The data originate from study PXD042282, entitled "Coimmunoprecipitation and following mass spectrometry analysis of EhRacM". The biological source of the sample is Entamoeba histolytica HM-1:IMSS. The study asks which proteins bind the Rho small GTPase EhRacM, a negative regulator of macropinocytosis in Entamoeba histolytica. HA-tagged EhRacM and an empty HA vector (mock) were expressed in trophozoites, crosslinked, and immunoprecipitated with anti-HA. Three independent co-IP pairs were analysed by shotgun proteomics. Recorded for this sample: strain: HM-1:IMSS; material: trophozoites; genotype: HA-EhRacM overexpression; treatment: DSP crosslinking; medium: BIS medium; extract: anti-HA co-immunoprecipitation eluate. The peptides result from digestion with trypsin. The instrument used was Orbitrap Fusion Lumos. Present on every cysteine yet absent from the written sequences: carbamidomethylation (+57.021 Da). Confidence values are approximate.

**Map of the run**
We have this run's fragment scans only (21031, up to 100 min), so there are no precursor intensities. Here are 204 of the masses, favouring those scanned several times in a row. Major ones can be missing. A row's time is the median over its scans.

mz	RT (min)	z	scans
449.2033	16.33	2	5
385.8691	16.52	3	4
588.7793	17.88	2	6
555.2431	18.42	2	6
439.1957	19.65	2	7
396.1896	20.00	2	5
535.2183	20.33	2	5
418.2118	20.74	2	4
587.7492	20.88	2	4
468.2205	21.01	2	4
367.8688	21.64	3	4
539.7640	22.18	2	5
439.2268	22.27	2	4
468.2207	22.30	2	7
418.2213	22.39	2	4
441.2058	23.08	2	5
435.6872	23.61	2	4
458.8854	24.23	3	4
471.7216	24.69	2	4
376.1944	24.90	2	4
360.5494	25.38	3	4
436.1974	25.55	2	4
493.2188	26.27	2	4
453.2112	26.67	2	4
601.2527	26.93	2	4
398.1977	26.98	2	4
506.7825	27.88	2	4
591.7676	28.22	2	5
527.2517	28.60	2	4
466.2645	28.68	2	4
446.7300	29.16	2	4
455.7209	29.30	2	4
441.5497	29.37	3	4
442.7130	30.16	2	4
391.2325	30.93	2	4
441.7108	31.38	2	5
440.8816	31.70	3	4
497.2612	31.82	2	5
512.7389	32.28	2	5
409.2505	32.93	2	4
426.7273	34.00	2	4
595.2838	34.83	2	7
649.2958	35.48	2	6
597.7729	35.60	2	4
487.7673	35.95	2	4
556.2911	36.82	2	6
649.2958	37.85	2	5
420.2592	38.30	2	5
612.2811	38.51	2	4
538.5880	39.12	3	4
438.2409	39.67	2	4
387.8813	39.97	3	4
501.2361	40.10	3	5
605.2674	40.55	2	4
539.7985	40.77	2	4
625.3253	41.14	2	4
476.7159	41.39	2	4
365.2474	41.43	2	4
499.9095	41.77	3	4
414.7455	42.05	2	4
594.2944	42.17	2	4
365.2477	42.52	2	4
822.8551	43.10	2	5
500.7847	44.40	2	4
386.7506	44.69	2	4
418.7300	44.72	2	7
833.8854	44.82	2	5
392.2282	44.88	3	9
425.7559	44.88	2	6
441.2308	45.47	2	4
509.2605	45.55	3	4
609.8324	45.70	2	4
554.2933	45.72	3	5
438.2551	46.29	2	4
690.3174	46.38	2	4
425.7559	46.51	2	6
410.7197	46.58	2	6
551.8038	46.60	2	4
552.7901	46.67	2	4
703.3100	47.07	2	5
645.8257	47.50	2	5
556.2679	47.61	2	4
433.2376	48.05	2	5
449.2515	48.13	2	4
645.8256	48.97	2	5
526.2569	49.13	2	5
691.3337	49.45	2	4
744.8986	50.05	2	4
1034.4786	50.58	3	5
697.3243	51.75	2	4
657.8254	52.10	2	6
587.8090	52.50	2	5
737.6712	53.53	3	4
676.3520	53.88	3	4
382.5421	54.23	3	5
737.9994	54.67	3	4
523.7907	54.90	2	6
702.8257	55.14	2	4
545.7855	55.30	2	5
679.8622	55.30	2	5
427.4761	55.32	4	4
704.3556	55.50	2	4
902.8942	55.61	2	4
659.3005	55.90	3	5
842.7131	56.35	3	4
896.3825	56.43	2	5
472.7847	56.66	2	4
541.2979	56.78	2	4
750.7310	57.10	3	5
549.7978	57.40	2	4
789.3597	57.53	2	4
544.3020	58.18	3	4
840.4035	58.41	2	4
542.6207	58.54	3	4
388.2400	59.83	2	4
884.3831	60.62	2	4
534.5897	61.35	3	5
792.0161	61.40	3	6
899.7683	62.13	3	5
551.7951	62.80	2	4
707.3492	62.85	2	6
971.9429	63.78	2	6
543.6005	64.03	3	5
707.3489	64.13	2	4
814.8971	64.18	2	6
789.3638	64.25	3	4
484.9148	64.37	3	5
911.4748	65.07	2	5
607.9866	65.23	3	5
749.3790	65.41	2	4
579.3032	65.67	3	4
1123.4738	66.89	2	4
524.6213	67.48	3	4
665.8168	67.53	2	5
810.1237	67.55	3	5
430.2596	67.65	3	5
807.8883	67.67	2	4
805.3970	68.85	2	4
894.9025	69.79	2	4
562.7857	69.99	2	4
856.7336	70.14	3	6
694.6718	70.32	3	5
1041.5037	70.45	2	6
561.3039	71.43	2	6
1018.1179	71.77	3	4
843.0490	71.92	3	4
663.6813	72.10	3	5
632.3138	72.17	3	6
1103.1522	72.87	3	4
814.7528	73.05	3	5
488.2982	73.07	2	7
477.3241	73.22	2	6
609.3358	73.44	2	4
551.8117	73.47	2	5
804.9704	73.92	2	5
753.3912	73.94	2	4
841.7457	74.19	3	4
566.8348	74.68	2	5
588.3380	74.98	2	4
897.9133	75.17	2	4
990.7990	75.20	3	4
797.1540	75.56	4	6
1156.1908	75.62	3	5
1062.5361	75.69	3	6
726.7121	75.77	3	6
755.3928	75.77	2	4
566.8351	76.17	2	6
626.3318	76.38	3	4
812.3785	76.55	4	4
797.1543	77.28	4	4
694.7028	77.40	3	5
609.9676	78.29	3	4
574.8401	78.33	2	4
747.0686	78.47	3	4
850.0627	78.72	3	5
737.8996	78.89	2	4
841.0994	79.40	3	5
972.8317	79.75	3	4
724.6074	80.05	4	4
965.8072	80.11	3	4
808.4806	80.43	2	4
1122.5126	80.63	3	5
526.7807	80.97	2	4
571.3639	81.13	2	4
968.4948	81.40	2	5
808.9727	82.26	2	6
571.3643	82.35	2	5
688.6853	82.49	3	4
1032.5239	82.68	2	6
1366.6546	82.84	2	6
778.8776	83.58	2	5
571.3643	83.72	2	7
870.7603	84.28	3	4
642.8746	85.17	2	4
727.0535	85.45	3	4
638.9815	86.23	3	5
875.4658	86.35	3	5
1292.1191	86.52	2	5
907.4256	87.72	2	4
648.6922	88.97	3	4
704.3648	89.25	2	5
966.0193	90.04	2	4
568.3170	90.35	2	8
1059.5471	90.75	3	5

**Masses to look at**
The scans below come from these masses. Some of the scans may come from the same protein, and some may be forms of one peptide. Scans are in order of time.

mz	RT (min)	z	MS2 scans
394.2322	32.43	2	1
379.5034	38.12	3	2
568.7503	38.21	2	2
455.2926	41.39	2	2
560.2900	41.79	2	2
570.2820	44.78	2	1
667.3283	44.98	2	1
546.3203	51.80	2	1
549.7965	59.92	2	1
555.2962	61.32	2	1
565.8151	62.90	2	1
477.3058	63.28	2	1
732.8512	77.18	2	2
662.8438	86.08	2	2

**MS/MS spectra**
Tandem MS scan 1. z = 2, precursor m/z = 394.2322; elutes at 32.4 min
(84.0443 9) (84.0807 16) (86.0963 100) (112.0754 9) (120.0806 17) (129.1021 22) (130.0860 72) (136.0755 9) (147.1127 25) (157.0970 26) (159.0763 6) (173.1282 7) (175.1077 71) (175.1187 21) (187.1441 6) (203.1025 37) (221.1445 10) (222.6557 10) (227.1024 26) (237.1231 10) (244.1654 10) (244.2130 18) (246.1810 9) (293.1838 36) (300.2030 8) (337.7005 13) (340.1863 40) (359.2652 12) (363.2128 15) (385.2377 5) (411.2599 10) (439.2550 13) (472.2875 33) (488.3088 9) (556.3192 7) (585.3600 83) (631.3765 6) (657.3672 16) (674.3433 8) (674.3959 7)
Peak annotations:
* 147.1127 = y1 +K
* 246.1810 = y2 +V
* 359.2652 = y3 +L
* 488.3088 = y4 +E
* 585.3600 = y5 +P
* 293.1838 = y5(2+)
* 203.1025 = b2 +TT
* 129.1021 = y1-H2O
* 130.0860 = y1-NH3
* 175.1077 = a2
* 227.1024 = internal-PE
* 340.1863 = internal-PEL
* 439.2550 = internal-PELV
* 84.0443 = immonium E-H2O
* 84.0807 = immonium K-NH3
* 86.0963 = immonium L/I
Putative IDs:
  TTPELVK | 99%
Source protein: Small ribosomal subunit protein uS10 (EHI_140170, C4M466)

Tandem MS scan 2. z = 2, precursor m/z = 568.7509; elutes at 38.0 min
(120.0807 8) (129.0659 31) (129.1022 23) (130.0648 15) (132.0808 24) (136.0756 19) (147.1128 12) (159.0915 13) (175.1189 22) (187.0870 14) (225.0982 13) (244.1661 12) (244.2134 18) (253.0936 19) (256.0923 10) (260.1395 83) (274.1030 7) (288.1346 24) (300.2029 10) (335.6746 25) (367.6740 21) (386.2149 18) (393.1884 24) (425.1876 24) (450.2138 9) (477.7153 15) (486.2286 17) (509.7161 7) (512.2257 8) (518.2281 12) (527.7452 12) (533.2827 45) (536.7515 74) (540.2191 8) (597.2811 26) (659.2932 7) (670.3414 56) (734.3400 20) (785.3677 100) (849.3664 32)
Peak annotations:
* 175.1189 = y1 +R
* 450.2138 = y3 +QM[Oxidation]
* 597.2811 = y4 +F
* 734.3400 = y5 +H
* 367.6740 = y5(2+)
* 849.3664 = y6 +D
* 425.1876 = y6(2+)
* 518.2281 = y7(2+) +W
* 288.1346 = b2 +TW
* 540.2191 = b4 +DH
* 386.2149 = y3-CH4SO
* 533.2827 = y4-CH4SO
* 670.3414 = y5-CH4SO
* 335.6746 = y5-CH4SO(2+)
* 785.3677 = y6-CH4SO
* 393.1884 = y6-CH4SO(2+)
* 486.2286 = y7-CH4SO(2+)
* 509.7161 = y7-NH3(2+)
* 260.1395 = a2
* 512.2257 = a4
* 536.7515 = precursor-CH4SO(2+)
* 120.0807 = immonium F
* 159.0915 = immonium W
Putative IDs:
  TWDHFQM[Oxidation]R | 90%
  TWDHYQMR | 10%
Source protein: Small ribosomal subunit protein uS10 (EHI_140170, C4M466)

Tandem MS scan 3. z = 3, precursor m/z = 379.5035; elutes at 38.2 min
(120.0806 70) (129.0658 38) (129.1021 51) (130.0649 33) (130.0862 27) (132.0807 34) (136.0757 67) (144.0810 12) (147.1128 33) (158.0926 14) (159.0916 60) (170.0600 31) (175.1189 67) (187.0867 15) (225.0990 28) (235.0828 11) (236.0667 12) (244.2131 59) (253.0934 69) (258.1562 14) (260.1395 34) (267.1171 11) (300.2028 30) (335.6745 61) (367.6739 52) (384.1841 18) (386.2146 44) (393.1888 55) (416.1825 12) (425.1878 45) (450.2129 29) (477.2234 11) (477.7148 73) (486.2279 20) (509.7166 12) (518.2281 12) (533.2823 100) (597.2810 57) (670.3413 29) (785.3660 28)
The same neutral mass as scan 2, in a different charge state and at about the same time. The peaks in common include scan 2's y1, y3, y4, y5(2+), y6(2+) and y7(2+).
Peak annotations:
* 175.1189 = y1 +R
* 450.2129 = y3 +QM[Oxidation]
* 597.2810 = y4 +F
* 367.6739 = y5(2+) +H
* 425.1878 = y6(2+) +D
* 518.2281 = y7(2+) +W
* 158.0926 = y1-NH3
* 258.1562 = y2-CH4SO
* 386.2146 = y3-CH4SO
* 533.2823 = y4-CH4SO
* 670.3413 = y5-CH4SO
* 335.6745 = y5-CH4SO(2+)
* 785.3660 = y6-CH4SO
* 393.1888 = y6-CH4SO(2+)
* 416.1825 = y6-H2O(2+)
* 486.2279 = y7-CH4SO(2+)
* 509.7166 = y7-NH3(2+)
* 260.1395 = a2
* 120.0806 = immonium F
* 159.0916 = immonium W
Putative IDs:
  TWDHFQM[Oxidation]R | 90%
  TWDHYQMR | 10%
Source protein: Small ribosomal subunit protein uS10 (EHI_140170, C4M466)

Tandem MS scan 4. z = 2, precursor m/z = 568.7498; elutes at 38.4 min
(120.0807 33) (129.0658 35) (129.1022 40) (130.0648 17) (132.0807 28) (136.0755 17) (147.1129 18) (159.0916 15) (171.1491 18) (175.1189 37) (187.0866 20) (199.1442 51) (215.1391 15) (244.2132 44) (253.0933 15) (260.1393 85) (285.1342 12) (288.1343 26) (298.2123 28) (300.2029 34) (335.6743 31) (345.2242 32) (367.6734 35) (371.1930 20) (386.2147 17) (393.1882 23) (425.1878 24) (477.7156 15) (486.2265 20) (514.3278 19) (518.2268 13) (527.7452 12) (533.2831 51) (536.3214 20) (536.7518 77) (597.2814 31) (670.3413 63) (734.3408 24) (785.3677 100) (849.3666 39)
Peak annotations:
* 175.1189 = y1 +R
* 597.2814 = y4 +YQM
* 734.3408 = y5 +H
* 367.6734 = y5(2+)
* 849.3666 = y6 +D
* 425.1878 = y6(2+)
* 518.2268 = y7(2+) +W
* 288.1343 = b2 +TW
* 260.1393 = a2
* 136.0755 = immonium Y
* 159.0916 = immonium W
Putative IDs:
  TWDHYQMR | 55%
  TWDHFQM[Oxidation]R | 30%
Source protein: Small ribosomal subunit protein uS10 (EHI_026410, C4M5V7), if the peptide is right

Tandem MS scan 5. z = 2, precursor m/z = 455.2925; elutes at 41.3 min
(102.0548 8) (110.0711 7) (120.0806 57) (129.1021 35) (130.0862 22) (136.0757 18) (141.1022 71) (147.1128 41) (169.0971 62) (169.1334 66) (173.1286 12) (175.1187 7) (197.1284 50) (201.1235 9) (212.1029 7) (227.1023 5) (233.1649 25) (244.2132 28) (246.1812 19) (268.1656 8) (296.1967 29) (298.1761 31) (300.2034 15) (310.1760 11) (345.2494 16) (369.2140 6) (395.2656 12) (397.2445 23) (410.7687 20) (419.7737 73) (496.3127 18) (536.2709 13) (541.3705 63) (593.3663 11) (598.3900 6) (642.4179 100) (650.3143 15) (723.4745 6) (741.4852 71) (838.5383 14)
Peak annotations:
* 147.1128 = y1 +K
* 246.1812 = y2 +V
* 345.2494 = y3 +V
* 541.3705 = y5 +PV
* 642.4179 = y6 +T
* 741.4852 = y7 +V
* 838.5383 = y8 +P
* 419.7737 = y8(2+)
* 169.0971 = b2 +AP
* 268.1656 = b3 +V
* 369.2140 = b4 +T
* 129.1021 = y1-H2O
* 130.0862 = y1-NH3
* 723.4745 = y7-H2O
* 410.7687 = y8-H2O(2+)
* 141.1022 = a2
* 169.1334 = internal-PV-CO
* 173.1286 = internal-VT-CO
* 197.1284 = internal-PV
* 201.1235 = internal-VT
* 296.1967 = internal-PVV
* 298.1761 = internal-PVT
* 395.2656 = internal-PVVV
* 397.2445 = internal-VTPV
* 593.3663 = internal-PVTPVV
Putative IDs:
  APVTPVVVK | 99%
Source protein: Small ribosomal subunit protein uS10 (EHI_140170, C4M466)

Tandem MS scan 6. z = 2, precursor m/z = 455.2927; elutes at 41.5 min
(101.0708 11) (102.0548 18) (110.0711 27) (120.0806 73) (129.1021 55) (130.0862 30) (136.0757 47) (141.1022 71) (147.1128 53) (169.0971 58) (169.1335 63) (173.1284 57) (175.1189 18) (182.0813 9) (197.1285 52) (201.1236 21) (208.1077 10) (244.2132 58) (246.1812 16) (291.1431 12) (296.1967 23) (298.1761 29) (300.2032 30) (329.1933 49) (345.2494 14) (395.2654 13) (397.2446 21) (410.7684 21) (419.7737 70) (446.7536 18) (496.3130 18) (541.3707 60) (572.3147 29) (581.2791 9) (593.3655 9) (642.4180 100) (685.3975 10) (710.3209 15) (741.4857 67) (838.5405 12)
Same precursor as scan 5 and at about the same time. Recurring here: that scan's y1, y2, y3, y5, y6, y7, y8 and y8(2+).
Peak annotations:
* 147.1128 = y1 +K
* 246.1812 = y2 +V
* 345.2494 = y3 +V
* 541.3707 = y5 +PV
* 642.4180 = y6 +T
* 741.4857 = y7 +V
* 838.5405 = y8 +P
* 419.7737 = y8(2+)
* 169.0971 = b2 +AP
* 129.1021 = y1-H2O
* 130.0862 = y1-NH3
* 410.7684 = y8-H2O(2+)
* 141.1022 = a2
* 169.1335 = internal-PV-CO
* 173.1284 = internal-VT-CO
* 197.1285 = internal-PV
* 201.1236 = internal-VT
* 296.1967 = internal-PVV
* 298.1761 = internal-PVT
* 395.2654 = internal-PVVV
* 397.2446 = internal-VTPV
* 593.3655 = internal-PVTPVV
Putative IDs:
  APVTPVVVK | 99%
Source protein: Small ribosomal subunit protein uS10 (EHI_140170, C4M466)

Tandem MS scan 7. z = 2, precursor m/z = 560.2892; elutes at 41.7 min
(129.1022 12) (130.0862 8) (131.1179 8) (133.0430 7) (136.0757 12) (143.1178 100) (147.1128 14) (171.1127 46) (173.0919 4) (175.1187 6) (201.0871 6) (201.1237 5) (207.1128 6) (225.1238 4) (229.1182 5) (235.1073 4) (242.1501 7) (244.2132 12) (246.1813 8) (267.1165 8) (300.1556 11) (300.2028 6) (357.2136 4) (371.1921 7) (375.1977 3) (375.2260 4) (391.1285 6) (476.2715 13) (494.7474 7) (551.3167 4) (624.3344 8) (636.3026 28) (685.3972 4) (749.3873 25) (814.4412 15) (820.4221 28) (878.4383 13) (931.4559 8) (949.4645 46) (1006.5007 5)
Peak annotations:
* 147.1128 = y1 +K
* 246.1813 = y2 +V
* 375.2260 = y3 +E
* 476.2715 = y4 +T
* 636.3026 = y5 +C
* 749.3873 = y6 +L
* 375.1977 = y6(2+)
* 820.4221 = y7 +A
* 949.4645 = y8 +E
* 171.1127 = b2 +AV
* 300.1556 = b3 +E
* 371.1921 = b4 +A
* 129.1022 = y1-H2O
* 130.0862 = y1-NH3
* 357.2136 = y3-H2O
* 931.4559 = y8-H2O
* 143.1178 = a2
* 173.0919 = internal-EA-CO
* 201.0871 = internal-EA
* 201.1237 = internal-VE-CO
* 229.1182 = internal-VE
* 391.1285 = internal-CTE
* 133.0430 = immonium C(cam)
Putative IDs:
  AVEALCTEVK | 99%
Source protein: Small ribosomal subunit protein uS10 (EHI_140170, C4M466)

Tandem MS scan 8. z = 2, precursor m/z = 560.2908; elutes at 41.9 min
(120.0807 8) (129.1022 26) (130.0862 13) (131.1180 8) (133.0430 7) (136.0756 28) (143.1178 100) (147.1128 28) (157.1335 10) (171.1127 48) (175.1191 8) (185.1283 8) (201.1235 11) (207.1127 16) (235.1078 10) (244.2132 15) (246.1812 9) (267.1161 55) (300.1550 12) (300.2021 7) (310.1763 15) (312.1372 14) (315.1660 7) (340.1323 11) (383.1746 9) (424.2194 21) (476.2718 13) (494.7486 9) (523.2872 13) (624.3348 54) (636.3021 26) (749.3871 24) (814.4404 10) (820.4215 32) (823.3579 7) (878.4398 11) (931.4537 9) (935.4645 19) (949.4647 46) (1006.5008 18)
The same precursor as scan 7 and at about the same time. Shared peaks include that scan's b3, y1, y2, y4, y5, y6, y7 and y8.
Peak annotations:
* 147.1128 = y1 +K
* 246.1812 = y2 +V
* 476.2718 = y4 +TE
* 636.3021 = y5 +C
* 749.3871 = y6 +L
* 820.4215 = y7 +A
* 949.4647 = y8 +E
* 171.1127 = b2 +AV
* 300.1550 = b3 +E
* 129.1022 = y1-H2O
* 130.0862 = y1-NH3
* 931.4537 = y8-H2O
* 143.1178 = a2
* 157.1335 = internal-AL-CO
* 185.1283 = internal-AL
* 133.0430 = immonium C(cam)
Putative IDs:
  AVEALCTEVK | 99%
Source protein: Small ribosomal subunit protein uS10 (EHI_140170, C4M466)

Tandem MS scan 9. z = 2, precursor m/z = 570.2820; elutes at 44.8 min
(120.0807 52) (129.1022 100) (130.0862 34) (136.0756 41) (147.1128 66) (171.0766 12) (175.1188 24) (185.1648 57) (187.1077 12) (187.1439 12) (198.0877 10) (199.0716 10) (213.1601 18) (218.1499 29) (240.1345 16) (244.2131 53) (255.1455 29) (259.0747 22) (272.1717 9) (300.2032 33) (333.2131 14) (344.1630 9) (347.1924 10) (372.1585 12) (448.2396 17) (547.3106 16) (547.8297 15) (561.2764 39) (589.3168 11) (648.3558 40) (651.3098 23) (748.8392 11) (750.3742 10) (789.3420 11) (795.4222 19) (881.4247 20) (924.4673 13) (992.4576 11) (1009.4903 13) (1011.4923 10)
Peak annotations:
* 147.1128 = y1 +K
* 333.2131 = y3 +SV
* 448.2396 = y4 +D
* 547.3106 = y5 +V
* 648.3558 = y6 +T
* 795.4222 = y7 +F
* 924.4673 = y8 +E
* 1011.4923 = y9 +S
* 129.1022 = y1-H2O
* 130.0862 = y1-NH3
* 198.0877 = b2-H2O
* 199.0716 = b2-NH3
* 789.3420 = b7-H2O
* 561.2764 = precursor-H2O(2+)
* 120.0807 = immonium F
Putative IDs:
  QSEFTVDSVK | 99%
Source protein: Ras-GAP domain-containing protein (EHI_002150, B1N462)

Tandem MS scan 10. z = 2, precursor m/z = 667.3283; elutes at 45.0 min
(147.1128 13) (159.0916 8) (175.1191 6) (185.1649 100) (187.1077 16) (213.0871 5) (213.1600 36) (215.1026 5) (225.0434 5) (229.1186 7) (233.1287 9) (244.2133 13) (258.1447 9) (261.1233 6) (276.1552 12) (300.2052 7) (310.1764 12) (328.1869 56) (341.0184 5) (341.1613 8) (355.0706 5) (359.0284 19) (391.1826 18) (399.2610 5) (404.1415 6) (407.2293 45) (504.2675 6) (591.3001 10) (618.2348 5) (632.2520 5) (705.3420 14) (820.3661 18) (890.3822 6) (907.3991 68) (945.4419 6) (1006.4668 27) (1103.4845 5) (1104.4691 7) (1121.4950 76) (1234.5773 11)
Peak annotations:
* 147.1128 = y1 +K
* 276.1552 = y2 +E
* 391.1826 = y3 +D
* 504.2675 = y4 +I
* 591.3001 = y5 +S
* 705.3420 = y6 +N
* 820.3661 = y7 +D
* 907.3991 = y8 +S
* 1006.4668 = y9 +V
* 1121.4950 = y10 +D
* 1234.5773 = y11 +L
* 213.1600 = b2 +VL
* 328.1869 = b3 +D
* 258.1447 = y2-H2O
* 890.3822 = y8-NH3
* 1103.4845 = y10-H2O
* 1104.4691 = y10-NH3
* 310.1764 = b3-H2O
* 185.1649 = a2
* 187.1077 = internal-VS
* 215.1026 = internal-DV
* 229.1186 = internal-LD
* 404.1415 = internal-SDNS
Putative IDs:
  VLDVSDNSIDEK | 99%
Source protein: Ras-GAP domain-containing protein (EHI_002150, B1N462)

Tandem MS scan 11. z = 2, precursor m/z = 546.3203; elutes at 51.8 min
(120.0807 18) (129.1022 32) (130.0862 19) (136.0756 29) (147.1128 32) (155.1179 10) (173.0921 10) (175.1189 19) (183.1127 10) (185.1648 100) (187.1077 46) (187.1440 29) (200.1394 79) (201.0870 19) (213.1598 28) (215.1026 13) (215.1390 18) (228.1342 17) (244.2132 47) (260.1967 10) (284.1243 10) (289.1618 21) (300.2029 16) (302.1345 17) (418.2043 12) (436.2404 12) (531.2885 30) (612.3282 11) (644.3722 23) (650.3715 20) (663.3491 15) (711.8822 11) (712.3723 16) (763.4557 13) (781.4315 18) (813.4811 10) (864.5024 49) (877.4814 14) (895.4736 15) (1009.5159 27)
Peak annotations:
* 147.1128 = y1 +K
* 436.2404 = y4 +TST
* 650.3715 = y6 +TI
* 763.4557 = y7 +I
* 864.5024 = y8 +T
* 228.1342 = b2 +NI
* 129.1022 = y1-H2O
* 130.0862 = y1-NH3
* 200.1394 = a2
Putative IDs:
  NITITITSTK | 99%
Source protein: Small ribosomal subunit protein uS10 (EHI_140170, C4M466)
Apparently also in the isolation window: IVAETLNNHILENR, charge 3, m/z 545.97; its peaks: y1 175.1189, b2 213.1598, y2 289.1618, y3 418.2043, y4 531.2885, y5 644.3722, y6 781.4315, y7 895.4736, y8 1009.5159

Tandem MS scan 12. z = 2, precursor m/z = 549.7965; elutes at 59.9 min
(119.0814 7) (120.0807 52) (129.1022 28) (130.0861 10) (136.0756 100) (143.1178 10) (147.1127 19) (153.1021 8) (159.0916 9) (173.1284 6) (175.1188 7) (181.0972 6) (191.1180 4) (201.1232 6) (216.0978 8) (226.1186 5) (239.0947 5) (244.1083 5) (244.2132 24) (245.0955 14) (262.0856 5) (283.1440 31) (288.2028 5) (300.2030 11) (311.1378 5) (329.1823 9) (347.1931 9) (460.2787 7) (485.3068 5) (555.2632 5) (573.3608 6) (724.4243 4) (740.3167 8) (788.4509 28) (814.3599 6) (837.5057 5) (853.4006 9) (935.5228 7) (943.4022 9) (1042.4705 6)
Peak annotations:
* 147.1127 = y1 +K
* 347.1931 = y3 +AE
* 460.2787 = y4 +L
* 573.3608 = y5 +L
* 788.4509 = y7 +SQ
* 935.5228 = y8 +F
* 311.1378 = b2 +YF
* 129.1022 = y1-H2O
* 130.0861 = y1-NH3
* 329.1823 = y3-H2O
* 283.1440 = a2
* 216.0978 = internal-SQ
* 120.0807 = immonium F
* 136.0756 = immonium Y
Putative IDs:
  YFSQLLAEK | 99%
Source protein: Ras-GAP domain-containing protein (EHI_002150, B1N462)
Apparently also in the isolation window: LSYGWVECVGHADR, charge 3, m/z 550.26; its peaks: y1 175.1188, b2 201.1232, y5 555.2632, y7 814.3599, y8 943.4022, y9 1042.4705

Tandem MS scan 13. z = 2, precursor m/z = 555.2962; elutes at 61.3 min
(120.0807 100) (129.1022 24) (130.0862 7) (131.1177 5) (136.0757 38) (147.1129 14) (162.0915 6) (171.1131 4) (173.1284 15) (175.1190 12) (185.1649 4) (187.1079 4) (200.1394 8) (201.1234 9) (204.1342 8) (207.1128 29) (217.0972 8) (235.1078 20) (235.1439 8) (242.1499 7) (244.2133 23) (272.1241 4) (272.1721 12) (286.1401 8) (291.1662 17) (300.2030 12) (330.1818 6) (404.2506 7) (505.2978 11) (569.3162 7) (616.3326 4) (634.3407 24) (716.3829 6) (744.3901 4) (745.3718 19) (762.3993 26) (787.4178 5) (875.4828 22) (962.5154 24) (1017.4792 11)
Peak annotations:
* 147.1129 = y1 +K
* 204.1342 = y2 +G
* 291.1662 = y3 +S
* 404.2506 = y4 +L
* 505.2978 = y5 +T
* 634.3407 = y6 +E
* 762.3993 = y7 +Q
* 875.4828 = y8 +L
* 962.5154 = y9 +S
* 235.1078 = b2 +FS
* 129.1022 = y1-H2O
* 130.0862 = y1-NH3
* 187.1079 = y2-NH3
* 616.3326 = y6-H2O
* 744.3901 = y7-H2O
* 745.3718 = y7-NH3
* 217.0972 = b2-H2O
* 330.1818 = b3-H2O
* 207.1128 = a2
* 173.1284 = internal-SL-CO
* 201.1234 = internal-SL
* 242.1499 = internal-LQ
* 120.0807 = immonium F
Putative IDs:
  FSLQETLSGK | 99%
Source protein: Ras-GAP domain-containing protein (EHI_002150, B1N462)

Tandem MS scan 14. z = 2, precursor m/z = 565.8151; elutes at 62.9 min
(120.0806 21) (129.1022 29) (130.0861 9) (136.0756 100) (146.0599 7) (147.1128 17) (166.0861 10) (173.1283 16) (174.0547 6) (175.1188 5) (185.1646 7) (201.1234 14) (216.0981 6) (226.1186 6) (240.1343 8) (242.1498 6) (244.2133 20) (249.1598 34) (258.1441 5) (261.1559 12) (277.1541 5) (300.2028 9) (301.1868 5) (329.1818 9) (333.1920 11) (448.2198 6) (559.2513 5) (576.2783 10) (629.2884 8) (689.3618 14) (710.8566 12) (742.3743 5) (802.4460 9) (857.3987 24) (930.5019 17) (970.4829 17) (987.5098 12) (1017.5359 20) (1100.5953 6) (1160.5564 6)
Peak annotations:
* 147.1128 = y1 +K
* 333.1920 = y2 +W
* 448.2198 = y3 +D
* 576.2783 = y4 +Q
* 689.3618 = y5 +I
* 802.4460 = y6 +L
* 930.5019 = y8 +GA
* 1017.5359 = y9 +S
* 201.1234 = b2 +LS
* 258.1441 = b3 +G
* 329.1818 = b4 +A
* 129.1022 = y1-H2O
* 130.0861 = y1-NH3
* 559.2513 = y4-NH3
* 240.1343 = b3-H2O
* 173.1283 = a2
* 301.1868 = a4
* 216.0981 = internal-SGA
* 242.1498 = internal-GAL
Putative IDs:
  LSGALIQDWK | 99%
Source protein: Ras-GAP domain-containing protein (EHI_002150, B1N462)

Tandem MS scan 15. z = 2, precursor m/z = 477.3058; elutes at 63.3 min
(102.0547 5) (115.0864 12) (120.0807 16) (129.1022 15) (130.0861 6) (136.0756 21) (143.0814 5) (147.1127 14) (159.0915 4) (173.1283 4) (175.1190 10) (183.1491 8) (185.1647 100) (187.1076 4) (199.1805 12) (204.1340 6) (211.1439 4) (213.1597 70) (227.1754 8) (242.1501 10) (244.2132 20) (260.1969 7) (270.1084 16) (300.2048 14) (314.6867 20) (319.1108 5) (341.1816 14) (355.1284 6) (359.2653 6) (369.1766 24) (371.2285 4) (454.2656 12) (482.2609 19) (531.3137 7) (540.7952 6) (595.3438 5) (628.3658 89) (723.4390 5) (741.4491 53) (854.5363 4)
Peak annotations:
* 147.1127 = y1 +K
* 260.1969 = y2 +L
* 359.2653 = y3 +V
* 531.3137 = y5 +GD
* 628.3658 = y6 +P
* 314.6867 = y6(2+)
* 741.4491 = y7 +L
* 371.2285 = y7(2+)
* 854.5363 = y8 +I
* 213.1597 = b2 +VI
* 595.3438 = b6
* 129.1022 = y1-H2O
* 130.0861 = y1-NH3
* 723.4390 = y7-H2O
* 185.1647 = a2
* 183.1491 = internal-LP-CO
* 199.1805 = internal-IL-CO
* 211.1439 = internal-LP
* 227.1754 = internal-IL
* 270.1084 = internal-PGD
* 369.1766 = internal-PGDV
* 482.2609 = internal-PGDVL
Putative IDs:
  VILPGDVLK | 99%
Source protein: Ras-GAP domain-containing protein (EHI_002150, B1N462)

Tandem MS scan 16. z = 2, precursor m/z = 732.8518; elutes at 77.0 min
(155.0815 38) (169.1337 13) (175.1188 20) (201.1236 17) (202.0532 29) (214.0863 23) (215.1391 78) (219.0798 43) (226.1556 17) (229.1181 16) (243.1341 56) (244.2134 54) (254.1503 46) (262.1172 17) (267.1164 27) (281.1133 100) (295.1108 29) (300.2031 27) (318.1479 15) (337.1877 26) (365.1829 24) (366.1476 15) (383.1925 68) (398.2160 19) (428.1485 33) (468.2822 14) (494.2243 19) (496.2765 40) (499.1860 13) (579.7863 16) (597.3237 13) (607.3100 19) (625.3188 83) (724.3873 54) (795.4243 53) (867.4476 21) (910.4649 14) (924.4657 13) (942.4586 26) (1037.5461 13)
Peak annotations:
* 281.1133 = y2 +FD
* 428.1485 = y3 +M[Oxidation]
* 499.1860 = y4 +A
* 243.1341 = b2 +IE
* 496.2765 = b5 +PGV
* 625.3188 = b6 +E
* 867.4476 = b8 +LE
* 1037.5461 = b10 +VA
* 607.3100 = b6-H2O
* 215.1391 = a2
* 468.2822 = a5
* 597.3237 = a6
* 254.1503 = internal-PGV
* 318.1479 = internal-VAM[Oxidation]
* 366.1476 = internal-AM[Oxidation]F
* 383.1925 = internal-EPGV
Putative IDs:
  IEPGVELEVAM[Oxidation]FD | 99%
Source protein: Small ribosomal subunit protein uS10 (EHI_140170, C4M466)

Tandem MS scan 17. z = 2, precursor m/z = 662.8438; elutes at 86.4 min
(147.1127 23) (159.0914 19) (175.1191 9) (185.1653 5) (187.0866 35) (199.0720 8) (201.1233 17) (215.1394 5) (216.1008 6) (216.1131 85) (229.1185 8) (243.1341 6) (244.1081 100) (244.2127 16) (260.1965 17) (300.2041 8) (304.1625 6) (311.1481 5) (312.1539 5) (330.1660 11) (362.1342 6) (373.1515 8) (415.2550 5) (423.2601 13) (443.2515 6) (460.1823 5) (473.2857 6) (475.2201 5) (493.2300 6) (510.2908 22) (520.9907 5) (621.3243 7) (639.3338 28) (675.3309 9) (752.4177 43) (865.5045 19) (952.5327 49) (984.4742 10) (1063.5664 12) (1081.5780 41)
Peak annotations:
* 147.1127 = y1 +K
* 260.1965 = y2 +I
* 423.2601 = y3 +Y
* 510.2908 = y4 +S
* 639.3338 = y5 +E
* 752.4177 = y6 +I
* 865.5045 = y7 +L
* 952.5327 = y8 +S
* 1081.5780 = y9 +E
* 244.1081 = b2 +GW
* 373.1515 = b3 +E
* 460.1823 = b4 +S
* 621.3243 = y5-H2O
* 1063.5664 = y9-H2O
* 216.1131 = a2
* 201.1233 = internal-SL
* 215.1394 = internal-IE-CO
* 243.1341 = internal-IE
* 312.1539 = internal-ESL-H2O
* 330.1660 = internal-ESL
* 443.2515 = internal-ESLI
* 493.2300 = internal-IESY
* 159.0914 = immonium W
Putative IDs:
  GWESLIESYIK | 99%
Source protein: Ras-GAP domain-containing protein (EHI_002150, B1N462)

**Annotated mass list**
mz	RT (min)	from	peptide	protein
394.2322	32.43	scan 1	TTPELVK	Small ribosomal subunit protein uS10 (C4M466)
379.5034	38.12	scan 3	TWDHFQM[Oxidation]R	Small ribosomal subunit protein uS10 (C4M466)
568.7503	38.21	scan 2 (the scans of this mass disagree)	TWDHFQM[Oxidation]R	Small ribosomal subunit protein uS10 (C4M466)
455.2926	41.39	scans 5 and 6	APVTPVVVK	Small ribosomal subunit protein uS10 (C4M466)
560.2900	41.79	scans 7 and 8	AVEALCTEVK	Small ribosomal subunit protein uS10 (C4M466)
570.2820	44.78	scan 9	QSEFTVDSVK	Ras-GAP domain-containing protein (B1N462)
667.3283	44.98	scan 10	VLDVSDNSIDEK	Ras-GAP domain-containing protein (B1N462)
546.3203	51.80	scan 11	NITITITSTK	Small ribosomal subunit protein uS10 (C4M466)
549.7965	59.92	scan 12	YFSQLLAEK	Ras-GAP domain-containing protein (B1N462)
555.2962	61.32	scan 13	FSLQETLSGK	Ras-GAP domain-containing protein (B1N462)
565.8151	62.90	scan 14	LSGALIQDWK	Ras-GAP domain-containing protein (B1N462)
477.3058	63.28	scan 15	VILPGDVLK	Ras-GAP domain-containing protein (B1N462)
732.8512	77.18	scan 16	IEPGVELEVAM[Oxidation]FD	Small ribosomal subunit protein uS10 (C4M466)
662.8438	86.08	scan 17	GWESLIESYIK	Ras-GAP domain-containing protein (B1N462)

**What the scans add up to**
- Scans 1, 2, 3, 5, 6, 7, 8, 11 and 16: 6 peptides of Small ribosomal subunit protein uS10 (EHI_140170, C4M466). These scans cover residues 10-28, 31-40, 76-83, 93-99 and 106-118 of its 118 residues.
- Scans 9, 10, 12, 13, 14, 15 and 17: 7 peptides of Ras-GAP domain-containing protein (EHI_002150, B1N462). These scans cover residues 3-12, 121-129, 614-624, 632-643, 671-680, 784-792 and 809-818 of its 1016 residues.